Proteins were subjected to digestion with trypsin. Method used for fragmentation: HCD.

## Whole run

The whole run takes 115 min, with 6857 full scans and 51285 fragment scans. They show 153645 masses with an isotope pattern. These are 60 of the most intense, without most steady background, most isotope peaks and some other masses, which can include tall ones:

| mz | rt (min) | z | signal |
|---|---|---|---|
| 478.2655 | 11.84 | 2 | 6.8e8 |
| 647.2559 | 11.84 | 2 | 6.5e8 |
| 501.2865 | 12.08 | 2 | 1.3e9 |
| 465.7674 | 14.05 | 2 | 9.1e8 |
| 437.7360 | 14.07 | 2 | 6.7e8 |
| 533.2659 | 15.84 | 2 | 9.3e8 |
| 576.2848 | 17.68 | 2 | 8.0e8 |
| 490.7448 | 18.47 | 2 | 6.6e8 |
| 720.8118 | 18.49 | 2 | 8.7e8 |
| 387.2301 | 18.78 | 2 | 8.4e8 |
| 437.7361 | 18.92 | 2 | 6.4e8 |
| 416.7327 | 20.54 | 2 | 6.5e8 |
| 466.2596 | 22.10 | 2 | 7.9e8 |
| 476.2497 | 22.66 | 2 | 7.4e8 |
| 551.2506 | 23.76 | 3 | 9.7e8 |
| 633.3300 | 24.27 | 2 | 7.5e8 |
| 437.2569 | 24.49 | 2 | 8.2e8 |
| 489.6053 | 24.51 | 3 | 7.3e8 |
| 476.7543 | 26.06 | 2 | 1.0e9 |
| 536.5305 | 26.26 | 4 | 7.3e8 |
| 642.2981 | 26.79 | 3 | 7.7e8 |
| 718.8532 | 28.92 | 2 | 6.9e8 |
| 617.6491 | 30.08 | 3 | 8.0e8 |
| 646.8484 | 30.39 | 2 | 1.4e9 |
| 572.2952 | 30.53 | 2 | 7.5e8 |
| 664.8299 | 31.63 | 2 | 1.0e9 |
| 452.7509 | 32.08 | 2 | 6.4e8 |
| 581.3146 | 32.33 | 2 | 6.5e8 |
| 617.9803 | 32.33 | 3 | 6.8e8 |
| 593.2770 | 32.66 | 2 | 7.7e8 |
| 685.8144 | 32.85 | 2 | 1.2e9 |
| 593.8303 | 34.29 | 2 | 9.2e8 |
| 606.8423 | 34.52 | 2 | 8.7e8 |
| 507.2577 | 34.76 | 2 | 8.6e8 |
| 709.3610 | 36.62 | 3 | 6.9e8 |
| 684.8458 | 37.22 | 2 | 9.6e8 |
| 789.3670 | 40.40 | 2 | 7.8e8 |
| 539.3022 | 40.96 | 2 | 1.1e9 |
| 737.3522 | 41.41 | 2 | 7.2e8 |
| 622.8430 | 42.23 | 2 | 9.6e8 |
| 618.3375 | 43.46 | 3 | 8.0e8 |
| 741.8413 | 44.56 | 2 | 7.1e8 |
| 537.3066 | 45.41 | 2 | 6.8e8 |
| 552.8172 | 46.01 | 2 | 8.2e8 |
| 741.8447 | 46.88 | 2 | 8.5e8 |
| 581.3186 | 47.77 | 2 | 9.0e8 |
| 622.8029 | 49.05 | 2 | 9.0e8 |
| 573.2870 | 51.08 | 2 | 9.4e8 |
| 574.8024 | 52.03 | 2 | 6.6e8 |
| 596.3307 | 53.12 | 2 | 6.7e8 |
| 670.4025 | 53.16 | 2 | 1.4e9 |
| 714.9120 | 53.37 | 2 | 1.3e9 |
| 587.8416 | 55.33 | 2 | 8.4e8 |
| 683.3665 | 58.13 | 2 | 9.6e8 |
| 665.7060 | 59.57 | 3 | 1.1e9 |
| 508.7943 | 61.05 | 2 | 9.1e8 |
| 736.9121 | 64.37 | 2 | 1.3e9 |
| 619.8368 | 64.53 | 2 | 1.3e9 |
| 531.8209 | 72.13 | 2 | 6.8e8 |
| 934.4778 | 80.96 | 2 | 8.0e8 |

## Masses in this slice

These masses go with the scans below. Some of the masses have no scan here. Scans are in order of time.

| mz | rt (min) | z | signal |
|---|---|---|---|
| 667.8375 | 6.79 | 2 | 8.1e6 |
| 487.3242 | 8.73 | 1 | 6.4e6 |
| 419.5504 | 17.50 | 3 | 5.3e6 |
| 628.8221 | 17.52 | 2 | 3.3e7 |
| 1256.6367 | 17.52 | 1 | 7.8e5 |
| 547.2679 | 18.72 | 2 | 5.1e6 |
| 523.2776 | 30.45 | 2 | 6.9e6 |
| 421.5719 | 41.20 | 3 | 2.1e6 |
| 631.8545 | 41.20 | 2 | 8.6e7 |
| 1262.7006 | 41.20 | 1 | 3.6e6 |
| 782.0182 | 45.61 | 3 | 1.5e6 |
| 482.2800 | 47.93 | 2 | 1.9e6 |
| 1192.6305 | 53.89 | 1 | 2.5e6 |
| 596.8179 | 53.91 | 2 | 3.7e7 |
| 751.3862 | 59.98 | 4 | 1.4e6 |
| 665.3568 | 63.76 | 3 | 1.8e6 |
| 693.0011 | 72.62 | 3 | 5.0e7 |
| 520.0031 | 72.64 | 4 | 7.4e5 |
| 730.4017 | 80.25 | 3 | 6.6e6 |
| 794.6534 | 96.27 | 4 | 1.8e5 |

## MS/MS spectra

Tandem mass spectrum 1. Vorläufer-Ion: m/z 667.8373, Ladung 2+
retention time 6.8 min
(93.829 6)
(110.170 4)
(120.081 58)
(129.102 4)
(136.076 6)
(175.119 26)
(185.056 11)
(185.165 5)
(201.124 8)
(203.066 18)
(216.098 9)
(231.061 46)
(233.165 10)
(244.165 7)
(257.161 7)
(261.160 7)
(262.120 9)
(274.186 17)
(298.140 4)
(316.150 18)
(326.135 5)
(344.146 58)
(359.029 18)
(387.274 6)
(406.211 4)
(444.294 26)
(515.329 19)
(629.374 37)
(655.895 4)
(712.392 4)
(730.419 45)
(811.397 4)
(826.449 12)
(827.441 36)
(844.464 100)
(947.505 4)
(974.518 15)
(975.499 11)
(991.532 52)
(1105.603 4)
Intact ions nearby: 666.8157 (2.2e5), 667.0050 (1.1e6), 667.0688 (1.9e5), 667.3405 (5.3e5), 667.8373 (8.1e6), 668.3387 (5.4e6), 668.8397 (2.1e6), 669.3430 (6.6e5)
Sequence: DDLFNTNAGIVR
Confidence: almost certain
Lower-ranked matches: none found
Annotation:
| m/z | ion |
|---|---|
| 175.119 | y1 |
| 274.186 | y2 |
| 387.274 | y3 |
| 444.294 | y4 |
| 515.329 | y5 |
| 629.374 | y6 |
| 730.419 | y7 |
| 844.464 | y8 |
| 991.532 | y9 |
| 231.061 | b2 |
| 344.146 | b3 |
| 257.161 | y2-17 |
| 826.449 | y8-18 |
| 827.441 | y8-17 |
| 326.135 | b3-18 |
| 203.066 | a2 |
| 316.150 | a3 |
| 216.098 | internal NT |
| 233.165 | internal LF-28 |
| 261.160 | internal LF |
| 262.120 | internal FN |
| 120.081 | immonium F |

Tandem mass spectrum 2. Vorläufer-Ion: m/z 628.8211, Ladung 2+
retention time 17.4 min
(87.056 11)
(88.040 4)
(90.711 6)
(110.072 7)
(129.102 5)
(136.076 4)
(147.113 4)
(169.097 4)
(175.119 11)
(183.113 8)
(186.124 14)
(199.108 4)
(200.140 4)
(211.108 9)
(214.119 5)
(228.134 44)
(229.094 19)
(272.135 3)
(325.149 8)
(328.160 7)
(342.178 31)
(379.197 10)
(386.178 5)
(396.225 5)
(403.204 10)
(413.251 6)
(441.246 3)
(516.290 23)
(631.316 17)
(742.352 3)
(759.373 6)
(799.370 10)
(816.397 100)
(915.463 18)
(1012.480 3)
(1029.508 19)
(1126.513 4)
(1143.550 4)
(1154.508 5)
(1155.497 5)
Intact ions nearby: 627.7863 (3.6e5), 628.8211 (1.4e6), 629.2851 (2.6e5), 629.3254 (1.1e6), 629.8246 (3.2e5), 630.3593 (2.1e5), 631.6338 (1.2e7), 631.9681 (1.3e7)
Sequence: INNVGQDINNR
Confidence: almost certain
Lower-ranked matches: none found
Annotation:
| m/z | ion |
|---|---|
| 175.119 | y1 |
| 403.204 | y3 |
| 516.290 | y4 |
| 631.316 | y5 |
| 759.373 | y6 |
| 816.397 | y7 |
| 915.463 | y8 |
| 1029.508 | y9 |
| 1143.550 | y10 |
| 228.134 | b2 |
| 342.178 | b3 |
| 441.246 | b4 |
| 272.135 | y2-17 |
| 386.178 | y3-17 |
| 742.352 | y6-17 |
| 799.370 | y7-17 |
| 1012.480 | y9-17 |
| 211.108 | b2-17 |
| 325.149 | b3-17 |
| 200.140 | a2 |
| 413.251 | a4 |
| 186.124 | internal NV-28 |
| 214.119 | internal NV |
| 229.094 | internal NN |
| 328.160 | internal NNV |
| 87.056 | immonium N |
| 88.040 | immonium D |

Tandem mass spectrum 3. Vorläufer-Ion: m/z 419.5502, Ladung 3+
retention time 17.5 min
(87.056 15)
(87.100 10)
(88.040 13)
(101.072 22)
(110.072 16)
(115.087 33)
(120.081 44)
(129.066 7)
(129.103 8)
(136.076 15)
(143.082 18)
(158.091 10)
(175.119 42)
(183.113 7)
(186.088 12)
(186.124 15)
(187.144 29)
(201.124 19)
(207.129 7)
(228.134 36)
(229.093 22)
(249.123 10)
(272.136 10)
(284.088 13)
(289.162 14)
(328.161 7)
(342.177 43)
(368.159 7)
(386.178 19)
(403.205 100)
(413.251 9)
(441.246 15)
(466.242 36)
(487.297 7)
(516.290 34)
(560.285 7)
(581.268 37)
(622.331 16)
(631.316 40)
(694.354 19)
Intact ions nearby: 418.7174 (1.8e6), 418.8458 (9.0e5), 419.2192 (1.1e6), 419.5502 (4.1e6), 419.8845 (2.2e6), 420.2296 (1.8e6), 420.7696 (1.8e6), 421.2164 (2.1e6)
Same neutral mass as scan 2, at another charge and at about the same time. Recurring here: scan 2's b2, b3, b4, y1, y3, y4 and y5.
Sequence: INNVGQDINNR
Confidence: almost certain
Lower-ranked matches: none found
Annotation:
| m/z | ion |
|---|---|
| 175.119 | y1 |
| 289.162 | y2 |
| 403.205 | y3 |
| 516.290 | y4 |
| 631.316 | y5 |
| 228.134 | b2 |
| 342.177 | b3 |
| 441.246 | b4 |
| 158.091 | y1-17 |
| 272.136 | y2-17 |
| 386.178 | y3-17 |
| 413.251 | a4 |
| 186.088 | internal GQ |
| 229.093 | internal NN |
| 328.161 | internal NNV |
| 87.056 | immonium N |
| 88.040 | immonium D |
| 101.072 | immonium Q |

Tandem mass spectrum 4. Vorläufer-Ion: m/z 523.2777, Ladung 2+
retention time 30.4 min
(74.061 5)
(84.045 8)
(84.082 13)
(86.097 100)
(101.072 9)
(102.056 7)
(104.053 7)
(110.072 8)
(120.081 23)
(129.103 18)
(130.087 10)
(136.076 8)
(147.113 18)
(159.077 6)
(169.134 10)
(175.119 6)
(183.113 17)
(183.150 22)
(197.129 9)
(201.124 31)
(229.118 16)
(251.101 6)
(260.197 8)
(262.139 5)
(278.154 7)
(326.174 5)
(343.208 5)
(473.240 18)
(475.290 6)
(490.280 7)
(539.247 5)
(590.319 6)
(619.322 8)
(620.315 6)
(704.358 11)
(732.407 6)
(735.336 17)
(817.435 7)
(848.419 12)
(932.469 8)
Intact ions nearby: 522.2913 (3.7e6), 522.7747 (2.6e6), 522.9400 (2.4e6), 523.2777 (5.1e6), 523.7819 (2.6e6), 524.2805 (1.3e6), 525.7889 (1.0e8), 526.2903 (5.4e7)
Sequence: LDLNDSQLK
Confidence: highly likely
Lower-ranked matches: none found
Annotation:
| m/z | ion |
|---|---|
| 147.113 | y1 |
| 260.197 | y2 |
| 475.290 | y4 |
| 590.319 | y5 |
| 704.358 | y6 |
| 817.435 | y7 |
| 932.469 | y8 |
| 229.118 | b2 |
| 129.103 | y1-18 |
| 130.087 | y1-17 |
| 201.124 | a2 |
| 84.045 | immonium Q-17 |
| 84.082 | immonium K-17 |
| 86.097 | immonium L/I |
| 101.072 | immonium Q |

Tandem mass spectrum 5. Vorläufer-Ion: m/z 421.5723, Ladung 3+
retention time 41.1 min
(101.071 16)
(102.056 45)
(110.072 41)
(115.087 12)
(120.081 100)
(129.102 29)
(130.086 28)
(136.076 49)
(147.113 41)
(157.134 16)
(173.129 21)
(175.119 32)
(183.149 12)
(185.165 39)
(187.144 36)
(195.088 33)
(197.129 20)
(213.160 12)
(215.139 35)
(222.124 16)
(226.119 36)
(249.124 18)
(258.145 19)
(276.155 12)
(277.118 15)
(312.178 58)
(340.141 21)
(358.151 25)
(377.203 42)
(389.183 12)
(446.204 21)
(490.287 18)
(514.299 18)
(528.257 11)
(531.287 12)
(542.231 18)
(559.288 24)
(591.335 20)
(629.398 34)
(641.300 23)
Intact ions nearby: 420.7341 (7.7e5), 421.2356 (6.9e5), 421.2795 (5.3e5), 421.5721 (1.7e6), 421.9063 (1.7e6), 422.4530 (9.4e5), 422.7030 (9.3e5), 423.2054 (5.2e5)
Sequence: IPQYGITLTEK
Confidence: almost certain
Lower-ranked matches: none found
Annotation:
| m/z | ion |
|---|---|
| 147.113 | y1 |
| 276.155 | y2 |
| 377.203 | y3 |
| 490.287 | y4 |
| 591.335 | y5 |
| 559.288 | b5 |
| 129.102 | y1-18 |
| 130.086 | y1-17 |
| 258.145 | y2-18 |
| 183.149 | a2 |
| 389.183 | internal PQY |
| 446.204 | internal PQYG |
| 101.071 | immonium Q |
| 102.056 | immonium E |
| 136.076 | immonium Y |

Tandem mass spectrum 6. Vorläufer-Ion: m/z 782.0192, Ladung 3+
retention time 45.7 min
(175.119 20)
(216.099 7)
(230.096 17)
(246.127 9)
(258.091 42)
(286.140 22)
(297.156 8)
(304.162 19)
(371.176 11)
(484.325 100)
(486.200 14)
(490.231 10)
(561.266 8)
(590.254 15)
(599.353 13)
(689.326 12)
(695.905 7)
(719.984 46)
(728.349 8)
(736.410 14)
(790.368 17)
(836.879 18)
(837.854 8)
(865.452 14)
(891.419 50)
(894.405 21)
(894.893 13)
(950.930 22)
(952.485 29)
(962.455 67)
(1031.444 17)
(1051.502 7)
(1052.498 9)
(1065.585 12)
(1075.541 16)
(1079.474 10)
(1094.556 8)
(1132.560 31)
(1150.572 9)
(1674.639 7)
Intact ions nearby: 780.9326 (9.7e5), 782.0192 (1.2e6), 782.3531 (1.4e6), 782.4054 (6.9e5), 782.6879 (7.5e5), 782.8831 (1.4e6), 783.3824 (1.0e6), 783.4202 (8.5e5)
Sequence: SVPC[Carbamidomethyl]LDGC[Carbamidomethyl]TC[Carbamidomethyl]ELSEHDPVIR
Confidence: almost certain
Lower-ranked matches: none found
Annotation:
| m/z | ion |
|---|---|
| 175.119 | y1 |
| 484.325 | y4 |
| 599.353 | y5 |
| 736.410 | y6 |
| 865.452 | y7 |
| 952.485 | y8 |
| 1065.585 | y9 |
| 728.349 | y12(2+) |
| 836.879 | y14(2+) |
| 950.930 | y16(2+) |
| 1079.474 | y18(2+) |
| 719.984 | y18(3+) |
| 286.140 | internal LDG |
| 371.176 | internal PC[Carbamidomethyl]L |
| 486.200 | internal PC[Carbamidomethyl]LD |

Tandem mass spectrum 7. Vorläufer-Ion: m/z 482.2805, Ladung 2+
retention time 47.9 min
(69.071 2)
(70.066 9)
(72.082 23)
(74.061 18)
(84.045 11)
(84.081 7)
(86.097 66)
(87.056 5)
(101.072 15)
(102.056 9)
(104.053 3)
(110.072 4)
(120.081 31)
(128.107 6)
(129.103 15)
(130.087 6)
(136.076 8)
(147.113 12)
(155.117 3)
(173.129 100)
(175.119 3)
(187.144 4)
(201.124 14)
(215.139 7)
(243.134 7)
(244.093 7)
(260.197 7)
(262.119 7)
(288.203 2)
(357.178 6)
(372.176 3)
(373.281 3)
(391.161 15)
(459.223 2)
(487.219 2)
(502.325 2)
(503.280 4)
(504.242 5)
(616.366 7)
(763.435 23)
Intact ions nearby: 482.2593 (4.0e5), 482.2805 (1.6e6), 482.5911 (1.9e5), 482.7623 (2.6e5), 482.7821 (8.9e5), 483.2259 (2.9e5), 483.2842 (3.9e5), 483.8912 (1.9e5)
Sequence: TVFNELLK
Confidence: almost certain
Lower-ranked matches: none found
Annotation:
| m/z | ion |
|---|---|
| 147.113 | y1 |
| 260.197 | y2 |
| 373.281 | y3 |
| 502.325 | y4 |
| 616.366 | y5 |
| 763.435 | y6 |
| 201.124 | b2 |
| 129.103 | y1-18 |
| 130.087 | y1-17 |
| 74.061 | a1 |
| 173.129 | a2 |
| 215.139 | internal EL-28 |
| 243.134 | internal EL |
| 244.093 | internal NE |
| 262.119 | internal FN |
| 357.178 | internal NEL |
| 391.161 | internal FNE |
| 504.242 | internal FNEL |
| 72.082 | immonium V |
| 84.045 | immonium E-18 |
| 84.081 | immonium K-17 |
| 86.097 | immonium L/I |
| 87.056 | immonium N |
| 102.056 | immonium E |
| 120.081 | immonium F |

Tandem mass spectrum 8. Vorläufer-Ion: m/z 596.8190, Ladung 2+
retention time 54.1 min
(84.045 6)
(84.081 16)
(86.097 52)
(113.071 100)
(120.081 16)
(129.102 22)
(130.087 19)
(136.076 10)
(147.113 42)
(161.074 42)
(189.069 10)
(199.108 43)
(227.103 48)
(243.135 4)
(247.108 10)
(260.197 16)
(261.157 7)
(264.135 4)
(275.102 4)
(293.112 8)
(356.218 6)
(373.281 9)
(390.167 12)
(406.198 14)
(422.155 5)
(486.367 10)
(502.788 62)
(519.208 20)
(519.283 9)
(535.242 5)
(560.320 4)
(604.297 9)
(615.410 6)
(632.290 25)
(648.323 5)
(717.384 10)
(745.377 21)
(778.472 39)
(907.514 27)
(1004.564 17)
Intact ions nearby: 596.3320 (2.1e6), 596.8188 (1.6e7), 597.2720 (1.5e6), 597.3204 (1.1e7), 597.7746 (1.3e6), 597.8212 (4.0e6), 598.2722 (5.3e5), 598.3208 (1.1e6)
Sequence: GMPEYELLIK
Confidence: almost certain
Lower-ranked matches: none found
Annotation:
| m/z | ion |
|---|---|
| 147.113 | y1 |
| 260.197 | y2 |
| 373.281 | y3 |
| 486.367 | y4 |
| 615.410 | y5 |
| 778.472 | y6 |
| 907.514 | y7 |
| 1004.564 | y8 |
| 502.788 | y8(2+) |
| 189.069 | b2 |
| 129.102 | y1-18 |
| 130.087 | y1-17 |
| 161.074 | a2 |
| 199.108 | internal PE-28 |
| 227.103 | internal PE |
| 243.135 | internal EL |
| 275.102 | internal EY-18 |
| 293.112 | internal EY |
| 356.218 | internal ELL |
| 390.167 | internal PEY |
| 406.198 | internal YEL |
| 422.155 | internal EYE |
| 519.208 | internal PEYE |
| 519.283 | internal YELL |
| 535.242 | internal EYEL |
| 632.290 | internal PEYEL |
| 745.377 | internal PEYELL |
| 84.045 | immonium E-18 |
| 84.081 | immonium K-17 |
| 86.097 | immonium L/I |
| 136.076 | immonium Y |

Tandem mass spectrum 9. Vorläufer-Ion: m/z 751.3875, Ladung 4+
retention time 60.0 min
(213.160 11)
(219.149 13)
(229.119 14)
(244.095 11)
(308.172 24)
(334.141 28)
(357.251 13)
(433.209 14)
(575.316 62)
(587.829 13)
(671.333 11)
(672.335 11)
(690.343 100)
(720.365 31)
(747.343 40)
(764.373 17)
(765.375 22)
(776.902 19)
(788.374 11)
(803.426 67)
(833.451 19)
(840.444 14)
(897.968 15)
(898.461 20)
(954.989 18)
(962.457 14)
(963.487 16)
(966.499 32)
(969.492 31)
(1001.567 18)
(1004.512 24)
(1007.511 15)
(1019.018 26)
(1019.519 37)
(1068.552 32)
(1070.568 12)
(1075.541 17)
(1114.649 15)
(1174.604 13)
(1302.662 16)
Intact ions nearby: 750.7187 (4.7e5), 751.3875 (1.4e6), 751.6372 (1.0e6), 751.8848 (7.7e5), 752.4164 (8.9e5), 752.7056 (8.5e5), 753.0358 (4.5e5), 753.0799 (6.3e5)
Sequence: LGHPHEYGALVQHIIENQYLN[Deamidated]GETIR
Confidence: almost certain
Lower-ranked matches: none found
Annotation:
| m/z | ion |
|---|---|
| 575.316 | y5 |
| 690.343 | y6 |
| 803.426 | y7 |
| 966.499 | y8 |
| 308.172 | b3 |
| 671.333 | b6 |
| 962.457 | b9 |
| 1075.541 | b10 |
| 1174.604 | b11 |
| 1302.662 | b12 |
| 720.365 | b13(2+) |
| 776.902 | b14(2+) |
| 833.451 | b15(2+) |
| 897.968 | b16(2+) |
| 954.989 | b17(2+) |
| 1019.018 | b18(2+) |
| 672.335 | y6-18 |
| 213.160 | internal LV |
| 229.119 | internal LN[Deamidated] |
| 244.095 | internal EN |
| 1019.519 | b18(2+) M+1 |

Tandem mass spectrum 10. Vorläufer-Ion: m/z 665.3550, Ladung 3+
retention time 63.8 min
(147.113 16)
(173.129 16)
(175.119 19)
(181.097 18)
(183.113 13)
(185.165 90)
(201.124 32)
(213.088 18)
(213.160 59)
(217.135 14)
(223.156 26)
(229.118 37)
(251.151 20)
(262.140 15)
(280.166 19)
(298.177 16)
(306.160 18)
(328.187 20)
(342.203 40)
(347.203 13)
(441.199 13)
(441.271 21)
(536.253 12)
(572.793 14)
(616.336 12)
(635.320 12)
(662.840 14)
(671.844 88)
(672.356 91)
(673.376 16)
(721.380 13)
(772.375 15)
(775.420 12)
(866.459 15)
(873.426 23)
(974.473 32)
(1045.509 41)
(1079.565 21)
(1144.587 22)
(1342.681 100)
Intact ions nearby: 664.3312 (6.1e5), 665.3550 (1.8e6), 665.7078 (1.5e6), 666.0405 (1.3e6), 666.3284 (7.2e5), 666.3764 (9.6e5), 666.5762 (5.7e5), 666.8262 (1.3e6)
Sequence: FPSLEVDLNLGHPIDATR
Confidence: about even
Lower-ranked matches: none found
Annotation:
| m/z | ion |
|---|---|
| 175.119 | y1 |
| 347.203 | y3 |
| 672.356 | y6 |
| 866.459 | y8 |
| 217.135 | a2 |
Another precursor seems to contribute: LVLDIVPTVATTHVTEMR [z=3] - b2 213.160, y2 306.160, b4 441.271, y4 536.253, y5 635.320, y6 772.375, y7 873.426, y8 974.473, y9 1045.509, y12 1342.681

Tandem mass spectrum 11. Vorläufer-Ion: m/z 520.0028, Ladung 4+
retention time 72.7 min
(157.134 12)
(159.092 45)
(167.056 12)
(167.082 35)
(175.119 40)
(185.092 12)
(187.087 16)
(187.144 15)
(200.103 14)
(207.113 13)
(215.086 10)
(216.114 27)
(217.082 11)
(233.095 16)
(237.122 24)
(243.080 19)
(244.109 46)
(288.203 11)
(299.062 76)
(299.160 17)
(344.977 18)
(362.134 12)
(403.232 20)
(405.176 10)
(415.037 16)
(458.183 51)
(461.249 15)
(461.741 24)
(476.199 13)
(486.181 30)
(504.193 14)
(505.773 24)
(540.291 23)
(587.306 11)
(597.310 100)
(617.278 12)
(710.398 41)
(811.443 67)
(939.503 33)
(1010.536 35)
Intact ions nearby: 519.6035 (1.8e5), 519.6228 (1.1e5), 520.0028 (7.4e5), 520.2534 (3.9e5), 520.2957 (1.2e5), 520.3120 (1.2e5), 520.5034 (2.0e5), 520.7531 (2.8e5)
Sequence: EMGWIADTYAQTIGHLDR
Confidence: almost certain
Lower-ranked matches: none found
Annotation:
| m/z | ion |
|---|---|
| 175.119 | y1 |
| 403.232 | y3 |
| 540.291 | y4 |
| 597.310 | y5 |
| 299.160 | y5(2+) |
| 710.398 | y6 |
| 811.443 | y7 |
| 939.503 | y8 |
| 1010.536 | y9 |
| 505.773 | y9(2+) |
| 587.306 | y10(2+) |
| 504.193 | b4 |
| 617.278 | b5 |
| 461.249 | y8-18(2+) |
| 461.741 | y8-17(2+) |
| 243.080 | b2-18 |
| 486.181 | b4-18 |
| 233.095 | a2 |
| 476.199 | a4 |
| 200.103 | internal AQ |
| 216.114 | internal GW-28 |
| 217.082 | internal DT |
| 244.109 | internal GW |
| 159.092 | immonium W |

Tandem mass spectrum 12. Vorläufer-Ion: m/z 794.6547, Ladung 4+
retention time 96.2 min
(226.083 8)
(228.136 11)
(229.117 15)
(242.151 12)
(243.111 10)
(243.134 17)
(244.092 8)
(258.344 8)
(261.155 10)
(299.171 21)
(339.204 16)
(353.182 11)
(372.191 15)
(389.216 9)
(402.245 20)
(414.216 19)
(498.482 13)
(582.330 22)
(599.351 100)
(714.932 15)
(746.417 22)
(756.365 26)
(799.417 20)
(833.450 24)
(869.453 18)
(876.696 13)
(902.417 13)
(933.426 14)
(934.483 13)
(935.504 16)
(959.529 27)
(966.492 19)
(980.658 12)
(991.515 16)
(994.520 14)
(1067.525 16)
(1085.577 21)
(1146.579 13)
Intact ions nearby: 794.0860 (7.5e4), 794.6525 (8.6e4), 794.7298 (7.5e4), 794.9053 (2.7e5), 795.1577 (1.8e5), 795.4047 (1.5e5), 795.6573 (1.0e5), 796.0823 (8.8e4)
Sequence: LWNINDIESLQELSNEIETTSFPLQNK
Confidence: highly likely
Lower-ranked matches: none found
Annotation:
| m/z | ion |
|---|---|
| 261.155 | y2 |
| 389.216 | y3 |
| 599.351 | y5 |
| 746.417 | y6 |
| 833.450 | y7 |
| 414.216 | b3 |
| 756.365 | b6 |
| 869.453 | b7 |
| 372.191 | y3-17 |
| 582.330 | y5-17 |
| 1146.579 | y10-18 |
| 1067.525 | b9-18 |
| 226.083 | internal NE-18 |
| 228.136 | internal NI |
| 229.117 | internal DI |
| 242.151 | internal LQ |
| 243.134 | internal IE |
| 244.092 | internal NE |
| 339.204 | internal PLQ |

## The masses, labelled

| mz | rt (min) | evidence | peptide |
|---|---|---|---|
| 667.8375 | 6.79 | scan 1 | DDLFNTNAGIVR |
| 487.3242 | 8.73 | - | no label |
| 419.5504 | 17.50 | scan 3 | INNVGQDINNR |
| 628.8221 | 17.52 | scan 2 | INNVGQDINNR |
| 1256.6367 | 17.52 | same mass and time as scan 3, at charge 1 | INNVGQDINNR |
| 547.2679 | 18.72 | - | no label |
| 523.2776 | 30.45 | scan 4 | LDLNDSQLK |
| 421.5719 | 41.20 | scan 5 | IPQYGITLTEK |
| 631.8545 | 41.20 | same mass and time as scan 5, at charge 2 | IPQYGITLTEK |
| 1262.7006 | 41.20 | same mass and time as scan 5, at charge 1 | IPQYGITLTEK |
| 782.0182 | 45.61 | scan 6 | SVPC[Carbamidomethyl]LDGC[Carbamidomethyl]TC[Carbamidomethyl]ELSEHDPVIR |
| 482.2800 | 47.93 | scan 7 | TVFNELLK |
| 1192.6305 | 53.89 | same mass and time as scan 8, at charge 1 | GMPEYELLIK |
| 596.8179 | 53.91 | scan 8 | GMPEYELLIK |
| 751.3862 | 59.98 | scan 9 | LGHPHEYGALVQHIIENQYLN[Deamidated]GETIR |
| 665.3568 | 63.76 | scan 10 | FPSLEVDLNLGHPIDATR (uncertain) |
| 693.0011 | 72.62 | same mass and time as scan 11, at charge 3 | EMGWIADTYAQTIGHLDR |
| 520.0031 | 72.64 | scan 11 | EMGWIADTYAQTIGHLDR |
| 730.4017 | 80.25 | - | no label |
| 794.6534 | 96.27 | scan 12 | LWNINDIESLQELSNEIETTSFPLQNK |